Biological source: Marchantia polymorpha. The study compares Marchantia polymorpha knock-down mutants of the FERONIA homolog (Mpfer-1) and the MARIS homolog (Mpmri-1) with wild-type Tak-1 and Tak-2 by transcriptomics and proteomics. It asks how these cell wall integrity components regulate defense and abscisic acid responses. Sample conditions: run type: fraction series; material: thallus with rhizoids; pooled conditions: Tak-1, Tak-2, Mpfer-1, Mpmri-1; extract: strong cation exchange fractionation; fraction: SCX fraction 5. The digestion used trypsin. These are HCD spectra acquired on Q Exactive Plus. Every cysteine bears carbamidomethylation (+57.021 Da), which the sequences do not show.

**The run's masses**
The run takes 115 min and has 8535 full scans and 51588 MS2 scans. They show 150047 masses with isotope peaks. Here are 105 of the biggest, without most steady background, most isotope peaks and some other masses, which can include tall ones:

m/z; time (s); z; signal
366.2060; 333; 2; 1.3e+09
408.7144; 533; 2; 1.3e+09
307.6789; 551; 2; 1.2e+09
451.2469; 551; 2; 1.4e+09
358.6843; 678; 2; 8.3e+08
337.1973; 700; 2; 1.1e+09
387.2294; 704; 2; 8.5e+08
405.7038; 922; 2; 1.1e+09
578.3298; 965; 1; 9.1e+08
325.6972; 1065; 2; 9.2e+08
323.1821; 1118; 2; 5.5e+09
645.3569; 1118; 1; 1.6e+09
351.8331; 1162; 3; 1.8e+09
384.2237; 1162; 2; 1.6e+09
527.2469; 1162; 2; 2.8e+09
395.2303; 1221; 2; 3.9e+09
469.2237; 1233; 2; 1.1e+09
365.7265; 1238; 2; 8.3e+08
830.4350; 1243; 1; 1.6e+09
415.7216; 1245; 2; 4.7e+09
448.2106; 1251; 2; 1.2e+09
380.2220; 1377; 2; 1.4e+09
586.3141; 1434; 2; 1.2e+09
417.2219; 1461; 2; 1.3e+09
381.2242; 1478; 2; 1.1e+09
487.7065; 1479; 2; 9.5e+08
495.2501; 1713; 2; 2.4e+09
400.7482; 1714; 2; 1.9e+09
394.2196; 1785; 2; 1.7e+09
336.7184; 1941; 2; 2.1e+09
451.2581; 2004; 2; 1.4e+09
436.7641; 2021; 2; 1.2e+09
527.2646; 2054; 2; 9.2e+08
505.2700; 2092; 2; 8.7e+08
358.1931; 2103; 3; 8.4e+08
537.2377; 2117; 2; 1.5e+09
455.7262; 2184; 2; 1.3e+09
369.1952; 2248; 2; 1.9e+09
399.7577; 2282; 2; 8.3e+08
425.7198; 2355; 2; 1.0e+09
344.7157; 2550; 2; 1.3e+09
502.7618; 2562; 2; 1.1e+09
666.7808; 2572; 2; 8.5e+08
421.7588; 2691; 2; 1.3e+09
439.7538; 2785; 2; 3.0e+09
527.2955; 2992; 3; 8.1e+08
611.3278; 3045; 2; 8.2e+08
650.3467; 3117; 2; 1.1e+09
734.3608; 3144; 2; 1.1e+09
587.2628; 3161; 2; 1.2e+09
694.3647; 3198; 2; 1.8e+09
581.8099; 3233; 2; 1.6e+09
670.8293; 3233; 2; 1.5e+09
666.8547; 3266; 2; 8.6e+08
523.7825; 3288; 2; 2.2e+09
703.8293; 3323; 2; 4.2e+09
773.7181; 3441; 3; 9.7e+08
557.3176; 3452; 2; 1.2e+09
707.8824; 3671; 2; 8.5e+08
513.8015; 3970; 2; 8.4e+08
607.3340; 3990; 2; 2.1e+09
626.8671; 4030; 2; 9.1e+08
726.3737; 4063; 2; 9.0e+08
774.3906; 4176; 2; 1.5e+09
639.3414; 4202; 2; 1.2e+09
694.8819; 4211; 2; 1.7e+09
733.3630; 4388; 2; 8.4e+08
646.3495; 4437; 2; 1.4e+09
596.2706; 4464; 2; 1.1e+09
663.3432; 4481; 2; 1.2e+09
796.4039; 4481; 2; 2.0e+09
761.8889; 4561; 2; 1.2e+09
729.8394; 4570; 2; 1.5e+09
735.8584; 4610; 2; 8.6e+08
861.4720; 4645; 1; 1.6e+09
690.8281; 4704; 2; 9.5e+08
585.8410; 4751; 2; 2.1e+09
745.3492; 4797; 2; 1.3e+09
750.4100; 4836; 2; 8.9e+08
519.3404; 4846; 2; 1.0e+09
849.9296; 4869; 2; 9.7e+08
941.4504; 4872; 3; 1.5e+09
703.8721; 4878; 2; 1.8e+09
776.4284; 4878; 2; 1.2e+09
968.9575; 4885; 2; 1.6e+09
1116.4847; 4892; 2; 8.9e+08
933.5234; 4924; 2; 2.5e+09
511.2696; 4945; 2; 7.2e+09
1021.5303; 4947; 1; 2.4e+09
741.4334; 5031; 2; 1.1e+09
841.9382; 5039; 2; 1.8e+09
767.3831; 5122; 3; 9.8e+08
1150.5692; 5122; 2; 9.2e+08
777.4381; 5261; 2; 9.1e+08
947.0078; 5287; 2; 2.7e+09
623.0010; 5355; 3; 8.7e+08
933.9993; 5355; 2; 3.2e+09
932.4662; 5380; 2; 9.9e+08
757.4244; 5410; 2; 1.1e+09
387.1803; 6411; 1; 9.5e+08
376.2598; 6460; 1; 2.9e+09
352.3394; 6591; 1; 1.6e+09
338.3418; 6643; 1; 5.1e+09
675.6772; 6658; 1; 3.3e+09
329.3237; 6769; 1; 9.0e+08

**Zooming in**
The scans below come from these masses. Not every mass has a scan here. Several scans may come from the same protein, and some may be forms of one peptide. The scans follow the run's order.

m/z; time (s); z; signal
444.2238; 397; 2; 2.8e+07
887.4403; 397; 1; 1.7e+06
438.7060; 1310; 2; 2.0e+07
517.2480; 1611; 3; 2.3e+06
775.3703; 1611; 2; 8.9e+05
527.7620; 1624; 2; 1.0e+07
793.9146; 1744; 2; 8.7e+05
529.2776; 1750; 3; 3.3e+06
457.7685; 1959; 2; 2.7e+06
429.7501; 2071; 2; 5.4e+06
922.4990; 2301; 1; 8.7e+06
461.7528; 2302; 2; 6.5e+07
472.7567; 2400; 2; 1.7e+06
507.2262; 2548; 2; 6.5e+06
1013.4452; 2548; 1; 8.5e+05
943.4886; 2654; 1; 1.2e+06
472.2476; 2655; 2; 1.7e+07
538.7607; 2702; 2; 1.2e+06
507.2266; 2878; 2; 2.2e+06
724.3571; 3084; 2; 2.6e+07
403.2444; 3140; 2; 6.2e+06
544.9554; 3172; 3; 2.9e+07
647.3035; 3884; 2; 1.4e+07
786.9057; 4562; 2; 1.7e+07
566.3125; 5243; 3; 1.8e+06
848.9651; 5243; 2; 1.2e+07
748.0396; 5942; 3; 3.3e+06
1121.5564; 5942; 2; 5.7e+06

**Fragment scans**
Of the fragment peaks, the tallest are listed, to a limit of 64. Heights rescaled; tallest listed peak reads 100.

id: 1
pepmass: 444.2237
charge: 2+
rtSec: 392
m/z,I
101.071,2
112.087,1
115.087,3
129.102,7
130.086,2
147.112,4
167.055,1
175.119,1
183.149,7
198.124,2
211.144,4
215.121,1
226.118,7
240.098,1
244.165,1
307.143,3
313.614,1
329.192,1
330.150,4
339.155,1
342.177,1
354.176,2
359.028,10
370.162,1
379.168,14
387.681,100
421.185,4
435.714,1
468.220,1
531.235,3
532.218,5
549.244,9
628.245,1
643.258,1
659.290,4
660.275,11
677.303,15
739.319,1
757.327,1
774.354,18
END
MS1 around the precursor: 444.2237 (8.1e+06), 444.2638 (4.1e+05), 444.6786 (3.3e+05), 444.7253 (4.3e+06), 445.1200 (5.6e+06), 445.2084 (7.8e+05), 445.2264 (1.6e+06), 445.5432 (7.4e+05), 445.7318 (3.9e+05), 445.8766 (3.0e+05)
Annotated peaks: y1 (147.112), y2 (307.143), y3 (421.185), y4 (549.244), y5 (677.303), y5^2 (339.155), y6 (774.354), y6^2 (387.681), b2 (211.144), y1-H2O (129.102), y1-NH3 (130.086), y4-H2O (531.235), y4-NH3 (532.218), y5-NH3 (660.275), y6-NH3 (757.327), y6-NH3^2 (379.168), a2 (183.149), prec-NH3^2 (435.714), int PQ-CO (198.124), int PQ (226.118), int PQQ (354.176), int PQQN (468.220), int PQQNC (628.245), immonium Q (101.071)
Proposed sequence: LPQQNCK
Match confidence: 99%
Source protein: GH16 domain-containing protein (Mp_3g20250, A0AAF6B2V4)

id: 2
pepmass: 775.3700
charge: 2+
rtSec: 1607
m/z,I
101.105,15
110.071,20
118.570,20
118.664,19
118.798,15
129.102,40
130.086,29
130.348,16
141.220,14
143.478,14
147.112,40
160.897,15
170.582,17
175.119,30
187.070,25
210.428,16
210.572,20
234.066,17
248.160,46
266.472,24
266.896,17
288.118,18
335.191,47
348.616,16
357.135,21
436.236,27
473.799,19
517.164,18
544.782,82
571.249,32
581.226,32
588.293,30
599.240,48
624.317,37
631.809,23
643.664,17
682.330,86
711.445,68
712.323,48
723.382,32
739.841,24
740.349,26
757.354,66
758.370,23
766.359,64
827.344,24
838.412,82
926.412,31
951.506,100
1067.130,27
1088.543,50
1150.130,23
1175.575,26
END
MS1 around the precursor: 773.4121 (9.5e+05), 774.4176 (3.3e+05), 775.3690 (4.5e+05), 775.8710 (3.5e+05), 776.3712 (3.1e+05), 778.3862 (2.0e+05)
Annotated peaks: y1 (147.112), y2 (248.160), y3 (335.191), y4 (436.236), y6 (624.317), y7 (723.382), y8 (838.412), y9 (951.506), y10 (1088.543), y10^2 (544.782), y11 (1175.575), y11^2 (588.293), y12^2 (631.809), y13^2 (682.330), y14^2 (739.841), b2 (187.070), b3 (288.118), b6 (599.240), b7 (712.323), b8 (827.344), b9 (926.412), y1-H2O (129.102), y1-NH3 (130.086), b4-H2O (357.135), b6-H2O (581.226), prec-H2O^2 (766.359), immonium H (110.071), y14^2 13C (740.349)
Proposed sequence: ADTSSHLDVSTTSTK
Match confidence: 99%
Source protein: Katanin p80 WD40 repeat-containing subunit B1 homolog (AXG93_2834s1130, A0A176WHS6)

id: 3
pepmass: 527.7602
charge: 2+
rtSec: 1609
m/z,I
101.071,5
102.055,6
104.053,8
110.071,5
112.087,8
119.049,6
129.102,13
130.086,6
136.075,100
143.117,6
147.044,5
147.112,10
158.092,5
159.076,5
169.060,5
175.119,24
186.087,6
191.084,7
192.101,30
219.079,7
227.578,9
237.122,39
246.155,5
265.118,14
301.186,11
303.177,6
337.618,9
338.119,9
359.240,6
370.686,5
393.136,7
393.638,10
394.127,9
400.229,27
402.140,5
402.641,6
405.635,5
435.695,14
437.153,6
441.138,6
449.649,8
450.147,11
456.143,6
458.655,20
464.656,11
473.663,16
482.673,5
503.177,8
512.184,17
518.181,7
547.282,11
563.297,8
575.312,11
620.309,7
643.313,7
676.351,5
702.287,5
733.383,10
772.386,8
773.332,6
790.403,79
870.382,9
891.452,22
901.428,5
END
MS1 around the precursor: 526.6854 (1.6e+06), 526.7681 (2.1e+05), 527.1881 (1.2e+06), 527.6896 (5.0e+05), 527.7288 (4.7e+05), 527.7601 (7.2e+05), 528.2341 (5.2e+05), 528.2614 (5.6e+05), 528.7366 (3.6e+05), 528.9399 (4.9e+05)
Annotated peaks: y1 (175.119), y2 (246.155), y3 (359.240), y5 (575.312), y7 (733.383), y8 (790.403), y9 (891.452), b2 (265.118), y1-NH3 (158.092), y8-H2O (772.386), a2 (237.122), int TG (159.076), immonium E (102.055), immonium R-NH3 (112.087), immonium Y (136.075)
Proposed sequence: YTGGTSELAR
Match confidence: 99%
Source protein: Uncharacterized protein (AXG93_1774s1500, A0A176W1V1)

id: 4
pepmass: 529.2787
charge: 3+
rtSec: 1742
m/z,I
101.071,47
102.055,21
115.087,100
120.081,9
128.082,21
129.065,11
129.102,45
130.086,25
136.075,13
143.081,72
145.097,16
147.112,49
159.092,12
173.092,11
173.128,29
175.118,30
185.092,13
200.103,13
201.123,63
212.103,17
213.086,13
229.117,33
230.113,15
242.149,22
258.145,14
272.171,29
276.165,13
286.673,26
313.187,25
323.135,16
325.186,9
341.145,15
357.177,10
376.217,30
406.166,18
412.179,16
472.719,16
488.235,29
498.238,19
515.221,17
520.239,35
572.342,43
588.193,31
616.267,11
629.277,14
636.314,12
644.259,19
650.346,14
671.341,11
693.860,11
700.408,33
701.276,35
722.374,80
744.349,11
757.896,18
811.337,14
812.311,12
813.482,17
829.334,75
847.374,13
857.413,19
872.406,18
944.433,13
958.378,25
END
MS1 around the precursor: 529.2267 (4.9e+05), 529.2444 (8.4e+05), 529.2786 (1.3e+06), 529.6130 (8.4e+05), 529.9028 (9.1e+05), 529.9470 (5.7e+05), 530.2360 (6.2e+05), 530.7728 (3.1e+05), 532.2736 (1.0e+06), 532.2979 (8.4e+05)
Annotated peaks: y1 (147.112), y3 (376.217), y5 (572.342), y5^2 (286.673), y7 (700.408), y8 (813.482), y12^2 (650.346), y13^2 (693.860), y14^2 (722.374), y15^2 (757.896), b2 (143.081), b3 (200.103), y1-H2O (129.102), y1-NH3 (130.086), y2-NH3 (258.145), y6-H2O^2 (313.187), a2 (115.087), int LGA (242.149), int GAPV (325.186), immonium Q (101.071)
Proposed sequence: AAGSDQDKLGAPVTQK
Match confidence: 99%
Source protein: Transmembrane protein (AXG93_4201s1170, A0A176WDV8)

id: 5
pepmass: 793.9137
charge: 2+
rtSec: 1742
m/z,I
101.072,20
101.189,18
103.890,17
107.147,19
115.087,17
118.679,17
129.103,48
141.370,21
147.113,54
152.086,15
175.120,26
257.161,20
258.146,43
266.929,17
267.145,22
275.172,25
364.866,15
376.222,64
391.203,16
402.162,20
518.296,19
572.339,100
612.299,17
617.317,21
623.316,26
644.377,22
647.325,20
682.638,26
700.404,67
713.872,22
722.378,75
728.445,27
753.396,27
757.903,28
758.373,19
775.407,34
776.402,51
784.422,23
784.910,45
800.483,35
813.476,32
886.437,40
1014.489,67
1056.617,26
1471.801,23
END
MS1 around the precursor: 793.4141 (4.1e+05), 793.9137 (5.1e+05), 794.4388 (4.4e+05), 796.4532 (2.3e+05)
Annotated peaks: y1 (147.113), y2 (275.172), y3 (376.222), y5 (572.339), y7 (700.404), y8 (813.476), y10 (1056.617), y14^2 (722.378), y15^2 (757.903), b5 (402.162), b9 (886.437), b11 (1014.489), y1-H2O (129.103), y2-H2O (257.161), y2-NH3 (258.146), y14-NH3^2 (713.872), b14-H2O^2 (647.325), a2 (115.087), prec-H2O^2 (784.422), prec-NH3^2 (784.910), immonium Q (101.072)
Proposed sequence: AAGSDQDKLGAPVTQK picked at isotope +1
Match confidence: 99%
Source protein: Transmembrane protein (AXG93_4201s1170, A0A176WDV8)

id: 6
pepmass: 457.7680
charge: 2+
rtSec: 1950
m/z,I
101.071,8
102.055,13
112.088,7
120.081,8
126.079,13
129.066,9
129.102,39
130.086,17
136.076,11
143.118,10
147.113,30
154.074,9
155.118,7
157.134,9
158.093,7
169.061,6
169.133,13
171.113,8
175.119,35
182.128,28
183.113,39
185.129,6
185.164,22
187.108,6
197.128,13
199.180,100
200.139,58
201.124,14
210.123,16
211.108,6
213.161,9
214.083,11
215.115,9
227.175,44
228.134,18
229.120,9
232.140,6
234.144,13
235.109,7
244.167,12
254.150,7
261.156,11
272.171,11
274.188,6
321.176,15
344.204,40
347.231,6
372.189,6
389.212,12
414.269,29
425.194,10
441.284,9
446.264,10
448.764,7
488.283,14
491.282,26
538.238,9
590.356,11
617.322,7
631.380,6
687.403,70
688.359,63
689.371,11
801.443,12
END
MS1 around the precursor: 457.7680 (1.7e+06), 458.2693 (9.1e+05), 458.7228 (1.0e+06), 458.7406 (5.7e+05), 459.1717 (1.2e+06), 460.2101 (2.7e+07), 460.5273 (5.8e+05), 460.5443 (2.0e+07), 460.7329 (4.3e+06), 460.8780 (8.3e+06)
Annotated peaks: y1 (147.113), y3 (261.156), y4 (389.212), y5 (488.283), y6 (617.322), y7 (688.359), y8 (801.443), b2 (227.175), y1-H2O (129.102), y1-NH3 (130.086), y2-NH3 (187.108), y4-NH3 (372.189), a2 (199.180), prec-H2O^2 (448.764), immonium Q (101.071), immonium E (102.055)
Proposed sequence: LLAEVQGGK
Match confidence: 99%
Source protein: Tetratricopeptide repeat-like domain-containing protein (AXG93_3661s1120, A0A176VKK9)

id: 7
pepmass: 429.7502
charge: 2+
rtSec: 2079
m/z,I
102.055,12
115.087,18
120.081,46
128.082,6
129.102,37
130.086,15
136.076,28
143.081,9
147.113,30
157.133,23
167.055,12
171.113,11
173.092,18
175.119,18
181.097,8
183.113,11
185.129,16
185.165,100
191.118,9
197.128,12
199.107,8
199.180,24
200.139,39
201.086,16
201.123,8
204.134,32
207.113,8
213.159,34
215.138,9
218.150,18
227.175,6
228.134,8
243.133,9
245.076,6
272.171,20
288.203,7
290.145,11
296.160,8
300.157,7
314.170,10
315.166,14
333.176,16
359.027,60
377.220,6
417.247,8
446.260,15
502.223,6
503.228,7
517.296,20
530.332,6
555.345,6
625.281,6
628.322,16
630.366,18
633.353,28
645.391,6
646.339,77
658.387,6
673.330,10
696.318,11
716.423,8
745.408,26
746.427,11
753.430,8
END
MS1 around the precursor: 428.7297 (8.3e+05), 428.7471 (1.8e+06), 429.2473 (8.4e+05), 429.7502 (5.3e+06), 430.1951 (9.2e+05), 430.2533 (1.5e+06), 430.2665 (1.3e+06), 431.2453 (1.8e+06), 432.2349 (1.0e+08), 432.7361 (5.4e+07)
Annotated peaks: y1 (147.113), y2 (204.134), y3 (333.176), y4 (446.260), y5 (517.296), y6 (646.339), y7 (745.408), b2 (213.159), y1-H2O (129.102), y1-NH3 (130.086), y3-H2O (315.166), y6-H2O (628.322), a2 (185.165), int EAL-H2O (296.160), int VEA (300.157), int EAL (314.170), immonium E (102.055)
Proposed sequence: IVEALEGK
Match confidence: 99%
Source protein: Nucleoporin Nup54 alpha-helical domain-containing protein (AXG93_3104s1010, A0A176WRW9)

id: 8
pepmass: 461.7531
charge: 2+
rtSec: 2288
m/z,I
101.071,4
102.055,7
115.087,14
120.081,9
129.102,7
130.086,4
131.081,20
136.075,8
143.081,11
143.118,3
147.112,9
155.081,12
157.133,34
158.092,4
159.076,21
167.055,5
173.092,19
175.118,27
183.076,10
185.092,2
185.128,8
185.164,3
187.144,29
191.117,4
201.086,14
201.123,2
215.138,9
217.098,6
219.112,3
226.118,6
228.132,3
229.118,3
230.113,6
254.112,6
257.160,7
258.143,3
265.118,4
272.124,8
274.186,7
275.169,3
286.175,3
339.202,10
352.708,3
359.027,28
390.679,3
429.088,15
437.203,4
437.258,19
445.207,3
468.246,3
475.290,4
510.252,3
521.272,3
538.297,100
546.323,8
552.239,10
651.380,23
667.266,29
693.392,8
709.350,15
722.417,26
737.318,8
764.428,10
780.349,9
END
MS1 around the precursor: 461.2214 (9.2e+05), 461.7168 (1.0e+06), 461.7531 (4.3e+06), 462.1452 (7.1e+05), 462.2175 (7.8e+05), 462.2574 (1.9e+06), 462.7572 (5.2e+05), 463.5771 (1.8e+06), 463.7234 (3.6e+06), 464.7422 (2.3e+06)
Annotated peaks: y1 (175.118), y2 (274.186), y4 (538.297), y5 (651.380), y6 (722.417), b2 (201.086), b3 (272.124), y1-NH3 (158.092), y2-NH3 (257.160), y4-NH3 (521.272), y6-H2O^2 (352.708), b2-H2O (183.076), b3-H2O (254.112), b5-H2O (468.246), a1 (102.055), a2 (173.092), int AA-CO (115.087), int AA (143.081), int AI-CO (157.133), int AI (185.128), int IT-CO (187.144), int IT (215.138), int TY (265.118), int AIT (286.175), immonium Y (136.075)
Proposed sequence: EAAITYVR
Match confidence: 98%
Source protein: Uncharacterized protein (AXG93_1774s1500, A0A176W1V1)

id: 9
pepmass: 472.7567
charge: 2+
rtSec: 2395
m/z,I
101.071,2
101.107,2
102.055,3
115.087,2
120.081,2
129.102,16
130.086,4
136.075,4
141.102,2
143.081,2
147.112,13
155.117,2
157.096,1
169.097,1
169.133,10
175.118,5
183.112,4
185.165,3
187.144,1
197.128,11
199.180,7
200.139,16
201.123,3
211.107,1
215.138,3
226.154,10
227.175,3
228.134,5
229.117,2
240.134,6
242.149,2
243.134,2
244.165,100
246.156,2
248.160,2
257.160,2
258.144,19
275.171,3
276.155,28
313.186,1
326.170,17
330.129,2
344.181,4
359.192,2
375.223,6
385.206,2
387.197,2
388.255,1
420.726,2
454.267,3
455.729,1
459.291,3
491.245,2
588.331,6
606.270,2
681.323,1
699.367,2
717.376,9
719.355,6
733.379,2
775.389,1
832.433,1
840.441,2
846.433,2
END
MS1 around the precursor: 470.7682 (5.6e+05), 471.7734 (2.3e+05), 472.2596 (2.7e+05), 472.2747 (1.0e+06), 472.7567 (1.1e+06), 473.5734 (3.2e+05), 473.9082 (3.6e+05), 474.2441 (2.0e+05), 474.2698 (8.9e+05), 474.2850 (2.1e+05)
Annotated peaks: y1 (147.112), y2 (275.171), y3 (388.255), y4 (459.291), y5 (588.331), y6 (717.376), y6^2 (359.192), b2 (228.134), y1-H2O (129.102), y1-NH3 (130.086), y2-H2O (257.160), y2-NH3 (258.144), y6-H2O (699.367), b2-NH3 (211.107), a2 (200.139), int ALQ (313.186), int EEA (330.129), immonium Q (101.071), immonium K (101.107), immonium E (102.055)
Proposed sequence: NLEEALQK
Match confidence: 99%
Source protein: Tetratricopeptide repeat-like domain-containing protein (AXG93_3661s1120, A0A176VKK9)

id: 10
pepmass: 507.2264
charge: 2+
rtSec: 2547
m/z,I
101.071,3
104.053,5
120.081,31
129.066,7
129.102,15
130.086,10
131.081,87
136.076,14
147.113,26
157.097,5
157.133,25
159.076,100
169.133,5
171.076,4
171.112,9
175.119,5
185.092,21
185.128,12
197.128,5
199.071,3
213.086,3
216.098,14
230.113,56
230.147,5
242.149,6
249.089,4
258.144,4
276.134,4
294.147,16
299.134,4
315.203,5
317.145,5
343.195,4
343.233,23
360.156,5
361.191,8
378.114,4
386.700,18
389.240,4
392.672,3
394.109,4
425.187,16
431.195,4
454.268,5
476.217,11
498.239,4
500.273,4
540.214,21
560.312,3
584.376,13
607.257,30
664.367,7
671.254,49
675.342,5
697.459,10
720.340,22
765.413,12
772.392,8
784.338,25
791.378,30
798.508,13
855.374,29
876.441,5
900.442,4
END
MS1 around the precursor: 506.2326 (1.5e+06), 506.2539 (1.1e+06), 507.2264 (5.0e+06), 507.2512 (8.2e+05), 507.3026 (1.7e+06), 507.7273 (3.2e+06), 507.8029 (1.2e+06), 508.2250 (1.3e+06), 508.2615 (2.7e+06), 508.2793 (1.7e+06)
Annotated peaks: y1 (147.113), y2 (294.147), y3 (425.187), y4 (540.214), y5 (671.254), y6 (784.338), y6^2 (392.672), y7 (855.374), b2 (159.076), b3 (230.113), b4 (343.195), y1-H2O (129.102), y1-NH3 (130.086), y2-H2O (276.134), y3-CH4SO (361.191), y4-CH4SO (476.217), y5-CH4SO (607.257), y6-CH4SO (720.340), y7-CH4SO (791.378), a2 (131.081), a4 (315.203), int AL-CO (157.133), int AL (185.128), int LMD (360.156), int MDM (378.114), int DMM(ox) (394.109), int ALMD (431.195), immonium M (104.053)
Proposed sequence: SAALMDMM(ox)K
Match confidence: 98%
Source protein: SCP2 domain-containing protein (AXG93_4368s1440, A0A176VXZ7)

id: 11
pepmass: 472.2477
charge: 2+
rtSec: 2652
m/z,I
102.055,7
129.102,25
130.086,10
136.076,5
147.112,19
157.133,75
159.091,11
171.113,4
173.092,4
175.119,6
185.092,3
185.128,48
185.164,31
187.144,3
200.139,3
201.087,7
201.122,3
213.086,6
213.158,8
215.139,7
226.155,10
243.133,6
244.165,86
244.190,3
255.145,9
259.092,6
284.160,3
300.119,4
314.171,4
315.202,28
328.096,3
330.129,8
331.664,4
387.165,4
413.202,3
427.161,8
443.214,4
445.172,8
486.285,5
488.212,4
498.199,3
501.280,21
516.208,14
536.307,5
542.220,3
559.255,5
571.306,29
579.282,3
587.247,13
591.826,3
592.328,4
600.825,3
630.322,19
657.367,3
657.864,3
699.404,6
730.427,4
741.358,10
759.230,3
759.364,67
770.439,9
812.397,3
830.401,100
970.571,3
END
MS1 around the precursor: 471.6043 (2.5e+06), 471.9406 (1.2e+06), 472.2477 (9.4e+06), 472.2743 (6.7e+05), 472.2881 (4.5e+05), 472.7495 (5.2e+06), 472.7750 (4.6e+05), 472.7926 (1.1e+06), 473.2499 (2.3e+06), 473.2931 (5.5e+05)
Annotated peaks: y1 (147.112), y2 (244.165), y3 (315.202), y4 (501.280), y5 (630.322), y6 (759.364), y7 (830.401), b2 (185.128), b3 (314.171), b4 (443.214), y1-H2O (129.102), y1-NH3 (130.086), y2-H2O (226.155), y6-H2O (741.358), y7-H2O (812.397), a2 (157.133), int AE-CO (173.092), int AE (201.087), int EE (259.092), int AEE (330.129), int EWA (387.165), int EEW-H2O (427.161), int EEW (445.172), int AEEW (516.208), immonium E (102.055), immonium W (159.091)
Proposed sequence: IAEEWAPK
Match confidence: 99%
Source protein: N-acyl-L-amino-acid amidohydrolase (AXG93_369s1420, A0A176VSP2)

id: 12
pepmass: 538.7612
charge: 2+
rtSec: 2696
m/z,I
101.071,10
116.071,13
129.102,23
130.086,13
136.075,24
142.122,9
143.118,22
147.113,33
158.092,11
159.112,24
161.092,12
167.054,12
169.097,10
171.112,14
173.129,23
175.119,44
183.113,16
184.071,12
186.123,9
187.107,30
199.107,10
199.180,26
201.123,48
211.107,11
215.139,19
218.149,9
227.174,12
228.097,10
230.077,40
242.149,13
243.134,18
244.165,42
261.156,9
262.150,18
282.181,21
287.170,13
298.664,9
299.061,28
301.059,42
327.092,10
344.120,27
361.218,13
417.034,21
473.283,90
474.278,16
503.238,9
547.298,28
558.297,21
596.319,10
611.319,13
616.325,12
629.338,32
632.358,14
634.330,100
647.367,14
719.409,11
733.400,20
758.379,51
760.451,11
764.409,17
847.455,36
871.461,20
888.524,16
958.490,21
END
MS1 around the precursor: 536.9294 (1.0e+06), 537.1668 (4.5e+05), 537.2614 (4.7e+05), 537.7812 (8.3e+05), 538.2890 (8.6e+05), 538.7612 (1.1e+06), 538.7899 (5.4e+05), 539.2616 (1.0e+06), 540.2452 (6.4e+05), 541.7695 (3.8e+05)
Annotated peaks: y1 (175.119), y2 (262.150), y3 (361.218), y4 (547.298), y5 (634.330), y6 (733.400), b2 (230.077), b3 (344.120), y1-NH3 (158.092), y5-H2O (616.325), b3-NH3 (327.092)
Proposed sequence: NN(deam)NVSWVSR
Match confidence: 55%
Runners-up: N(deam)NNVSWVSR, 45%
Localization is not certain.
Source protein: GH16 domain-containing protein (Mp_3g20250, A0AAF6B2V4)

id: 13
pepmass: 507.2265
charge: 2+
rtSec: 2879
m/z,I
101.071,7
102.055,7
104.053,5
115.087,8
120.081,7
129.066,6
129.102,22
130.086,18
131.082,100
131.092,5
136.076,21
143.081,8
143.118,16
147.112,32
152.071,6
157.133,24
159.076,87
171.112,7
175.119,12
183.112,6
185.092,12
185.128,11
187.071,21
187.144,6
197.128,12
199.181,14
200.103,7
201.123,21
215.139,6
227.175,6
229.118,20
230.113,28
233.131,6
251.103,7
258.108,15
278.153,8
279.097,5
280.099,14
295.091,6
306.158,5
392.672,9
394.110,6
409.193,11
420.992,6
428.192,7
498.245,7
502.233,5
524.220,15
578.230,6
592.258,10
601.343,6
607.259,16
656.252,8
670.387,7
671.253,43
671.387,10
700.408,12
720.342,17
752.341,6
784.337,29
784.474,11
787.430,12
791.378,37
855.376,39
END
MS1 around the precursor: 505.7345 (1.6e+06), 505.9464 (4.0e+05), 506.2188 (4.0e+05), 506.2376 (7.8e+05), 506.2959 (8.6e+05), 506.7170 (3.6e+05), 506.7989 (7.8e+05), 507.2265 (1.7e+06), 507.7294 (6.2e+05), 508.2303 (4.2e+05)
The same precursor as scan 10, but 6 min later. A modification may sit on another residue here, which would move the fragments between the two sites. The peaks in common include that scan's b2, b3, y1, y5, y6, y6^2 and y7.
Annotated peaks: y1 (147.112), y2 (278.153), y3 (409.193), y4 (524.220), y5 (671.253), y6 (784.337), y6^2 (392.672), y7 (855.376), y7^2 (428.192), b2 (159.076), b3 (230.113), y1-H2O (129.102), y1-NH3 (130.086), y5-CH4SO (607.259), y6-CH4SO (720.342), y7-CH4SO (791.378), a2 (131.082), int AA-CO (115.087), int AA (143.081), int AL-CO (157.133), int AL (185.128), int M(ox)DM (394.110), immonium M (104.053)
Proposed sequence: SAALM(ox)DMMK
Match confidence: 99%
Source protein: SCP2 domain-containing protein (AXG93_4368s1440, A0A176VXZ7)

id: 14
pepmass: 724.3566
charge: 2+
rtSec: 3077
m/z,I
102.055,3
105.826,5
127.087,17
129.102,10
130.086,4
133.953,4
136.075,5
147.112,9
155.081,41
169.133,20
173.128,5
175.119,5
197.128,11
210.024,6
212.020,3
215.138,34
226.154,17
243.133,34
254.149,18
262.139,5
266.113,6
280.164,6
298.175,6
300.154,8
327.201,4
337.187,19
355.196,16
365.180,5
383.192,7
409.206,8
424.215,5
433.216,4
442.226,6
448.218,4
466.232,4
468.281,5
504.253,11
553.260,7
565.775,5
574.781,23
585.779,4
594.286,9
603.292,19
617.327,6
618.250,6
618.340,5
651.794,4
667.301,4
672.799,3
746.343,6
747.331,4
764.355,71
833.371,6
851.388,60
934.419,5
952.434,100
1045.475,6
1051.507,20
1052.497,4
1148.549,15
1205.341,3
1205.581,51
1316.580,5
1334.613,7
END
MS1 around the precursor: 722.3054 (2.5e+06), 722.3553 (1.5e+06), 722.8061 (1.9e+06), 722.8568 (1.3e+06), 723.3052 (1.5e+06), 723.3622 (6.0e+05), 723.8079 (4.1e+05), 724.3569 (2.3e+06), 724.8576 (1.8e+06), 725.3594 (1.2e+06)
Annotated peaks: y1 (147.112), y2 (262.139), y3 (409.206), y5 (553.260), y6 (667.301), y7 (764.355), y8 (851.388), y9 (952.434), y10 (1051.507), y11 (1148.549), y11^2 (574.781), y12 (1205.581), y12^2 (603.292), y13 (1334.613), b2 (243.133), b3 (300.154), y1-H2O (129.102), y1-NH3 (130.086), y7-H2O (746.343), y7-NH3 (747.331), y8-H2O (833.371), y9-H2O (934.419), y11-H2O^2 (565.775), y12-H2O^2 (594.286), a2 (215.138), int GP-CO (127.087), int GP (155.081), int PV-CO (169.133), int PV (197.128), int GPV (254.149), int PVT-H2O (280.164), int PVT (298.175), int GPVT (355.196), int EGPV (383.192), int PNGSFD (618.250), immonium E (102.055)
Proposed sequence: IEGPVTSPNGSFDK
Match confidence: 99%
Source protein: GH16 domain-containing protein (Mp_3g20250, A0AAF6B2V4)

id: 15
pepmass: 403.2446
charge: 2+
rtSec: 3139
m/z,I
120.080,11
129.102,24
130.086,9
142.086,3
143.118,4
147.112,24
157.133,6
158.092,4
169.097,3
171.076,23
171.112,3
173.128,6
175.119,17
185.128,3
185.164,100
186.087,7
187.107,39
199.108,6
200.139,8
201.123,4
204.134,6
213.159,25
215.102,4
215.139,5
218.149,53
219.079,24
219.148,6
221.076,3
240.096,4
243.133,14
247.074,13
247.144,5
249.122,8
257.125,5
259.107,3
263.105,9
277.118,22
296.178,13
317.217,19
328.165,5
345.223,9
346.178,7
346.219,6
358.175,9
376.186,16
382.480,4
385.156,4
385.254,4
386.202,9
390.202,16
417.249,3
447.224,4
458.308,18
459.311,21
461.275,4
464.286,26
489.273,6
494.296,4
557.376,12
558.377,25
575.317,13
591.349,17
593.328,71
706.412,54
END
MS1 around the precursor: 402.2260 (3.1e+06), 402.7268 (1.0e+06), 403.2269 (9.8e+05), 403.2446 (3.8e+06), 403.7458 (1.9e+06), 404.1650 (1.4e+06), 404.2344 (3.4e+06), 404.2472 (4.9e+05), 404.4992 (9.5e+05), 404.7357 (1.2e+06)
Annotated peaks: y1 (147.112), y2 (218.149), y3 (317.217), y4 (464.286), y5 (593.328), y6 (706.412), b2 (213.159), b4 (489.273), y1-H2O (129.102), y1-NH3 (130.086), y2-H2O (200.139), y2-NH3 (201.123), y5-H2O (575.317), a2 (185.164), a4 (461.275), int VA-CO (143.118), int VA (171.112), int LE-CO (215.139), int FV-CO (219.148), int LE (243.133), int FV (247.144), int EF-CO (249.122), int EF-H2O (259.107), int EF (277.118), int EFV-H2O (358.175), int EFV (376.186), int LEF (390.202), int EFVA (447.224), immonium F (120.080)
Proposed sequence: VLEFVAK
Match confidence: 99%
Source protein: N-acyl-L-amino-acid amidohydrolase (AXG93_369s1420, A0A176VSP2)

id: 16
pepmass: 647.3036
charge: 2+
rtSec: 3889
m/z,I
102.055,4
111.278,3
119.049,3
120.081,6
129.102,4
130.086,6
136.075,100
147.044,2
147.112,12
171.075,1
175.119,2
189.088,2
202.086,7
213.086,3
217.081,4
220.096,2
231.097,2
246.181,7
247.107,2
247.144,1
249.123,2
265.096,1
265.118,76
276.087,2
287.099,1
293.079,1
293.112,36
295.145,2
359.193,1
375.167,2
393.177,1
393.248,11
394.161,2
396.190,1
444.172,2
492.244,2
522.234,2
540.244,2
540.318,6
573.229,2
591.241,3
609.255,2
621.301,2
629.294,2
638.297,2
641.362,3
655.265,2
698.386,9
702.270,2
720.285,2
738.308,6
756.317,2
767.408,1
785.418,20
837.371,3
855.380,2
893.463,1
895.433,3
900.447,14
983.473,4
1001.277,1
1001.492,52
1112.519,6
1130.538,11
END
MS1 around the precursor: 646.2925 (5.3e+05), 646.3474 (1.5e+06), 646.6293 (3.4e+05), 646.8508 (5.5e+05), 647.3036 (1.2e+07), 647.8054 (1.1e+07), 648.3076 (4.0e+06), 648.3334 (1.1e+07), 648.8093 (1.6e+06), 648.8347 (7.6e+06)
Annotated peaks: y1 (147.112), y2 (246.181), y3 (393.248), y4 (540.318), y5 (641.362), y6 (698.386), y7 (785.418), y8 (900.447), y9 (1001.492), y10 (1130.538), b2 (293.112), b3 (394.161), y1-H2O (129.102), y1-NH3 (130.086), y7-H2O (767.408), y9-H2O (983.473), y9-H2O^2 (492.244), y10-H2O (1112.519), a2 (265.118), prec-H2O^2 (638.297), int TD-CO (189.088), int ET-H2O (213.086), int TD (217.081), int ET (231.097), int FV (247.144), int TF (249.123), int FF (295.145), int SGTF (393.177), int TFF (396.190), immonium E (102.055), immonium F (120.081), immonium Y (136.075)
Proposed sequence: YETDSGTFFVK
Match confidence: 99%
Source protein: Protein-ribulosamine 3-kinase, chloroplastic (Mp_4g12660, A0AAF6B992)

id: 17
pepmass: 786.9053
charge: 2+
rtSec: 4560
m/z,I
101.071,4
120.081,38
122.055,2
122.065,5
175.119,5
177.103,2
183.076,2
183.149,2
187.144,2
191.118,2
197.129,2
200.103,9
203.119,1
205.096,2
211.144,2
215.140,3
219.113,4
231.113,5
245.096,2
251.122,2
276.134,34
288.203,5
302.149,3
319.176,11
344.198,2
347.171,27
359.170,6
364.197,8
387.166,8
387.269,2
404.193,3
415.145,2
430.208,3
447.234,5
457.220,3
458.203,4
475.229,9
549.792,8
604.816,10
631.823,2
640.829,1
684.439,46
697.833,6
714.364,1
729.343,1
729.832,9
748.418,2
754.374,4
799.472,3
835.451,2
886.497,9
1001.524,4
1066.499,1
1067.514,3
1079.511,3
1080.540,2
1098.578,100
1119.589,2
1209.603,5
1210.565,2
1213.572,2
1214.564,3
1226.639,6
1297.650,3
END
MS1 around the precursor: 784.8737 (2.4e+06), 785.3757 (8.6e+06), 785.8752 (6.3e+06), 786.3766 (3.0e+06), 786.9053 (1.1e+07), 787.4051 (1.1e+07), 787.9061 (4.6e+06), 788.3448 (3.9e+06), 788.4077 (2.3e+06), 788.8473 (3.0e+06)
Annotated peaks: y1 (175.119), y2 (288.203), y3 (387.269), y6 (684.439), y7 (799.472), y8 (886.497), y9 (1001.524), y10 (1098.578), y10^2 (549.792), y11 (1226.639), b3 (276.134), b4 (347.171), b5 (475.229), y11-NH3 (1209.603), y11-H2O^2 (604.816), y12-NH3^2 (640.829), y13-NH3^2 (714.364), b5-H2O (457.220), b5-NH3 (458.203), a2 (101.071), a4 (319.176), a5 (447.234), int GF-CO (177.103), int FA-CO (191.118), int AQ (200.103), int GF (205.096), int FA (219.113), int GFAQ (404.193), int PDSD (415.145), immonium F (120.081)
Proposed sequence: AGFAQPDSDPSLVLR
Match confidence: 99%
Source protein: Actin-related protein 7 (Mp_5g20820, A0AAF6BKI7)

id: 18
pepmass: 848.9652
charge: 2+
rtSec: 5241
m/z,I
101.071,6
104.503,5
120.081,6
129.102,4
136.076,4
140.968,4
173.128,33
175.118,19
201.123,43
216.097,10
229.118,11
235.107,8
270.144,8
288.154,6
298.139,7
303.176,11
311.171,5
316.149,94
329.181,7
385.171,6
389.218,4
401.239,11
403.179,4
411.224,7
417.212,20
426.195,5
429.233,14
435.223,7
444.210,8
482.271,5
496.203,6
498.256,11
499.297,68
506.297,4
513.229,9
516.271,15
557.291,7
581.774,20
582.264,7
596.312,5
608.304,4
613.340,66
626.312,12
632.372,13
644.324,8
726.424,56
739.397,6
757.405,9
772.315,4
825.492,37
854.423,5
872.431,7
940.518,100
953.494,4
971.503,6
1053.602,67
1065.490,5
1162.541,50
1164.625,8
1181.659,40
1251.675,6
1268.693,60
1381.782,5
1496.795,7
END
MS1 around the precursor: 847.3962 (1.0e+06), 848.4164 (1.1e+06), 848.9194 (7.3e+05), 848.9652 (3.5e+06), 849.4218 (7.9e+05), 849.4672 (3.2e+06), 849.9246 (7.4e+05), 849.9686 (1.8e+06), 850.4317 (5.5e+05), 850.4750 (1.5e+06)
Annotated peaks: y1 (175.118), y2 (303.176), y4 (499.297), y5 (613.340), y6 (726.424), y7 (825.492), y8 (940.518), y9 (1053.602), y10 (1181.659), y11 (1268.693), y12 (1381.782), y13 (1496.795), b2 (201.123), b3 (316.149), b4 (429.233), b6 (644.324), b7 (757.405), b8 (872.431), b9 (971.503), y4-NH3 (482.271), y5-NH3 (596.312), y10-NH3 (1164.625), y11-NH3 (1251.675), b3-H2O (298.139), b4-H2O (411.224), b5-H2O (498.256), b6-H2O (626.312), b7-H2O (739.397), b8-H2O (854.423), b9-H2O (953.494), a2 (173.128), a3 (288.154), a4 (401.239), int SQ (216.097), int LD (229.118), int NPV (311.171), int LSQ (329.181), int DLSQ (444.210), immonium Q (101.071)
Proposed sequence: SLDLSQLDVINPVQR
Match confidence: 99%
Source protein: Actin-related protein 7 (Mp_5g20820, A0AAF6BKI7)

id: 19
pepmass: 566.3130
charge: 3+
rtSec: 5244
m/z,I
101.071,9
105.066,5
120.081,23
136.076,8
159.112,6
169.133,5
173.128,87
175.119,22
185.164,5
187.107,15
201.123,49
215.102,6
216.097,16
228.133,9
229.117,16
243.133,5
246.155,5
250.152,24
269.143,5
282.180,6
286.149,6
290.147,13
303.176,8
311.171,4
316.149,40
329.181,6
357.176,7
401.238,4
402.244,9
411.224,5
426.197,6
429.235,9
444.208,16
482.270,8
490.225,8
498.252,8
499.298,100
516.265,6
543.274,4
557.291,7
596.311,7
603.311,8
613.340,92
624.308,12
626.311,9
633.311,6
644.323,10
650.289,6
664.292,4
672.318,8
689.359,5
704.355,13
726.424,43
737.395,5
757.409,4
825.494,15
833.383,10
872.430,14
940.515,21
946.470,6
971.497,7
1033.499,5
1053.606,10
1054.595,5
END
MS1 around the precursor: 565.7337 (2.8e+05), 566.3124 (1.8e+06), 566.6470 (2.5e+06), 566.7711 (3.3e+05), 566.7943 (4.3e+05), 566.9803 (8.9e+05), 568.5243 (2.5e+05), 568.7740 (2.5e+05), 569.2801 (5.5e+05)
The same neutral mass as scan 18, in a different charge state and at about the same time. Shared peaks include that scan's y1, y2, y4, y5, y6, y7, y8 and y9.
Annotated peaks: y1 (175.119), y2 (303.176), y3 (402.244), y4 (499.298), y4^2 (250.152), y5 (613.340), y6 (726.424), y7 (825.494), y8 (940.515), y9 (1053.606), b2 (201.123), b3 (316.149), b4 (429.235), b5 (516.265), b6 (644.323), b7 (757.409), b8 (872.430), b9 (971.497), y2-NH3 (286.149), y4-NH3 (482.270), y5-NH3 (596.311), b4-H2O (411.224), b5-H2O (498.252), b6-H2O (626.311), a2 (173.128), a4 (401.238), int DV-CO (187.107), int DV (215.102), int SQ (216.097), int IN (228.133), int LD (229.117), int NPV (311.171), int LSQ (329.181), int QLD (357.176), int DLSQ (444.208), immonium Q (101.071)
Proposed sequence: SLDLSQLDVINPVQR
Match confidence: 99%
Source protein: Actin-related protein 7 (Mp_5g20820, A0AAF6BKI7)

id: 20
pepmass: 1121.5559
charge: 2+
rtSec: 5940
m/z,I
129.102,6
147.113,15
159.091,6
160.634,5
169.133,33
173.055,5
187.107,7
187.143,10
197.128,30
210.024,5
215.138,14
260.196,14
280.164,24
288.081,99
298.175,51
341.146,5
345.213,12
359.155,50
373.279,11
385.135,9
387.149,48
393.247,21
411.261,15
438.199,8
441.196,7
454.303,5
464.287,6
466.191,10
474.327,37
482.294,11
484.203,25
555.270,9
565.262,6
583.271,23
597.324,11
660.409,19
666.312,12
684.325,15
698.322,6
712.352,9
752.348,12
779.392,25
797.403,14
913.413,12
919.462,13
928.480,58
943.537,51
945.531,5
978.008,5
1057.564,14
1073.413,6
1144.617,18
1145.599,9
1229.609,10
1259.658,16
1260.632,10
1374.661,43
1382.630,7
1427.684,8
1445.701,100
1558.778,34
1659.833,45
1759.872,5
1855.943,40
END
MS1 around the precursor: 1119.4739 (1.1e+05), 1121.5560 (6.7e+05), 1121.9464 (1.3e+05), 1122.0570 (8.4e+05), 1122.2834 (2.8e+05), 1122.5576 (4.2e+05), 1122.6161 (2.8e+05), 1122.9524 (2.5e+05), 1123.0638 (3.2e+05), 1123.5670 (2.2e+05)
Annotated peaks: y1 (147.113), y2 (260.196), y3 (373.279), y4 (474.327), y5 (660.409), y7 (943.537), y8 (1057.564), y9 (1144.617), y11 (1374.661), y12 (1445.701), y13 (1558.778), y14 (1659.833), y16 (1855.943), y16^2 (928.480), y17^2 (978.008), b2 (173.055), b3 (288.081), b4 (387.149), b5 (484.203), b6 (583.271), b7 (684.325), b8 (797.403), y1-H2O (129.102), y12-H2O (1427.684), y16-H2O^2 (919.462), b5-H2O (466.191), b6-H2O (565.262), b7-H2O (666.312), b8-H2O (779.392), a4 (359.155), int VP-CO (169.133), int TI-CO (187.143), int VP (197.128), int TI (215.138), int PVT-H2O (280.164), int PVT (298.175), int PVTI (411.261), int PVTIA (482.294), int PVTIAD (597.324), immonium W (159.091)
Proposed sequence: N(deam)GDVPVTIADDSNPWWTLLK
Match confidence: 99%
Source protein: N-acyl-L-amino-acid amidohydrolase (AXG93_369s1420, A0A176VSP2)

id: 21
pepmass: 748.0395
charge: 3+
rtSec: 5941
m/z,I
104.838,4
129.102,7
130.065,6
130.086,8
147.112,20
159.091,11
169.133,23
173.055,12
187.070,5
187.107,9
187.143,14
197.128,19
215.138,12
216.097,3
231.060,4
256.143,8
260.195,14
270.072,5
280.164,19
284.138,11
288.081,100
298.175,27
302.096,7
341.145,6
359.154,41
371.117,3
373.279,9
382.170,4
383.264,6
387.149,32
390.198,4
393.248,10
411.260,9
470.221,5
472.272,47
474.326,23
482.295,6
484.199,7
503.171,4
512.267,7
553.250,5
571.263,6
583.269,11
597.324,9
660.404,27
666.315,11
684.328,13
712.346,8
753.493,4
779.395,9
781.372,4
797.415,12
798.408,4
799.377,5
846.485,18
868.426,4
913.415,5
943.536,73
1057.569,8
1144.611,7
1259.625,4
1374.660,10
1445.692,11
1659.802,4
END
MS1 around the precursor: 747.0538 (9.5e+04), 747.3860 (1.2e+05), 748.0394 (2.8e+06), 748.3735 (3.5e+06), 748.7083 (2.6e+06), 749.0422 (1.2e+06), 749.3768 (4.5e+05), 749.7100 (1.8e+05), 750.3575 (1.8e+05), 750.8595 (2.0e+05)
Same neutral mass as scan 20, in a different charge state and at about the same time. Shared peaks include that scan's y3, y4, y5, y7, y8, y9, y11 and y12.
Annotated peaks: y1 (147.112), y2 (260.195), y3 (373.279), y3^2 (187.143), y4 (474.326), y5 (660.404), y6 (846.485), y7 (943.536), y7^2 (472.272), y8 (1057.569), y9 (1144.611), y10 (1259.625), y11 (1374.660), y12 (1445.692), b2 (173.055), b3 (288.081), b4 (387.149), b5 (484.199), b6 (583.269), y1-H2O (129.102), y1-NH3 (130.086), b3-H2O (270.072), b8-H2O (779.395), a4 (359.154), int VP-CO (169.133), int AD (187.070), int VP (197.128), int TI (215.138), int DD (231.060), int PW-CO (256.143), int PVT-H2O (280.164), int PW (284.138), int PVT (298.175), int ADD (302.096), int PVTI (411.260), int PVTIA (482.295), int PWWT (571.263), int PVTIAD (597.324), immonium W (159.091)
Proposed sequence: N(deam)GDVPVTIADDSNPWWTLLK
Match confidence: 98%
Source protein: N-acyl-L-amino-acid amidohydrolase (AXG93_369s1420, A0A176VSP2)

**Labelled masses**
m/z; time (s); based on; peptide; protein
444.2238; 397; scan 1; LPQQNCK; GH16 domain-containing protein (A0AAF6B2V4)
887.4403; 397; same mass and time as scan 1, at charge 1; LPQQNCK; GH16 domain-containing protein (A0AAF6B2V4)
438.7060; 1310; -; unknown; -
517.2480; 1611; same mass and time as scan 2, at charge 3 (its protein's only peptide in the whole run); ADTSSHLDVSTTSTK; Katanin p80 WD40 repeat-containing subunit B1 homolog (A0A176WHS6) (rests on one peptide)
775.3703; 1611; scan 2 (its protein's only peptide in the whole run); ADTSSHLDVSTTSTK; Katanin p80 WD40 repeat-containing subunit B1 homolog (A0A176WHS6) (rests on one peptide)
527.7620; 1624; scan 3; YTGGTSELAR; Uncharacterized protein (A0A176W1V1)
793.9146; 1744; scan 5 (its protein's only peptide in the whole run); AAGSDQDKLGAPVTQK picked at isotope +1; Transmembrane protein (A0A176WDV8) (rests on one peptide)
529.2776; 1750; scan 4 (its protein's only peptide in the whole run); AAGSDQDKLGAPVTQK; Transmembrane protein (A0A176WDV8) (rests on one peptide)
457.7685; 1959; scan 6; LLAEVQGGK; Tetratricopeptide repeat-like domain-containing protein (A0A176VKK9)
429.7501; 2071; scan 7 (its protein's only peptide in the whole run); IVEALEGK; Nucleoporin Nup54 alpha-helical domain-containing protein (A0A176WRW9) (rests on one peptide)
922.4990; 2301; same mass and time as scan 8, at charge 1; EAAITYVR; Uncharacterized protein (A0A176W1V1)
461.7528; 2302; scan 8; EAAITYVR; Uncharacterized protein (A0A176W1V1)
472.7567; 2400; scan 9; NLEEALQK; Tetratricopeptide repeat-like domain-containing protein (A0A176VKK9)
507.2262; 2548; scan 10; SAALMDMM(ox)K; SCP2 domain-containing protein (A0A176VXZ7)
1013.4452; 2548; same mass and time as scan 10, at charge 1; SAALMDMM(ox)K; SCP2 domain-containing protein (A0A176VXZ7)
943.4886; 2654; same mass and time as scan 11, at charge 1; IAEEWAPK; N-acyl-L-amino-acid amidohydrolase (A0A176VSP2)
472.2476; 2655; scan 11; IAEEWAPK; N-acyl-L-amino-acid amidohydrolase (A0A176VSP2)
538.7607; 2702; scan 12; NN(deam)NVSWVSR (site uncertain); GH16 domain-containing protein (A0AAF6B2V4)
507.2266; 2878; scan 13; SAALM(ox)DMMK; SCP2 domain-containing protein (A0A176VXZ7)
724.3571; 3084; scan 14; IEGPVTSPNGSFDK; GH16 domain-containing protein (A0AAF6B2V4)
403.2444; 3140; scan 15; VLEFVAK; N-acyl-L-amino-acid amidohydrolase (A0A176VSP2)
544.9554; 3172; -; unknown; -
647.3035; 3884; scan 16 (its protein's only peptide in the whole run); YETDSGTFFVK; Protein-ribulosamine 3-kinase, chloroplastic (A0AAF6B992) (rests on one peptide)
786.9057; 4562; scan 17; AGFAQPDSDPSLVLR; Actin-related protein 7 (A0AAF6BKI7)
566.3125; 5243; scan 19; SLDLSQLDVINPVQR; Actin-related protein 7 (A0AAF6BKI7)
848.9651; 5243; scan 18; SLDLSQLDVINPVQR; Actin-related protein 7 (A0AAF6BKI7)
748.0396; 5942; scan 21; N(deam)GDVPVTIADDSNPWWTLLK; N-acyl-L-amino-acid amidohydrolase (A0A176VSP2)
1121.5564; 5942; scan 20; N(deam)GDVPVTIADDSNPWWTLLK; N-acyl-L-amino-acid amidohydrolase (A0A176VSP2)

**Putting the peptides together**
- Scans 1, 12 and 14: 3 peptides of GH16 domain-containing protein (Mp_3g20250, A0AAF6B2V4). These scans cover residues 145-158, 230-238 and 262-268 of its 298 residues.
- Scans 3 and 8: 2 peptides of Uncharacterized protein (AXG93_1774s1500, A0A176W1V1). These scans cover residues 97-104 and 203-212 of its 534 residues.
- Scans 6 and 9: 2 peptides of Tetratricopeptide repeat-like domain-containing protein (AXG93_3661s1120, A0A176VKK9). These scans cover residues 241-248 and 292-300 of its 466 residues.
- Scans 11, 15, 20 and 21: 3 peptides of N-acyl-L-amino-acid amidohydrolase (AXG93_369s1420, A0A176VSP2). These scans cover residues 77-83, 323-330 and 346-365 of its 456 residues.
- Scans 17, 18 and 19: 2 peptides of Actin-related protein 7 (Mp_5g20820, A0AAF6BKI7). These scans cover residues 15-29 and 45-59 of its 365 residues.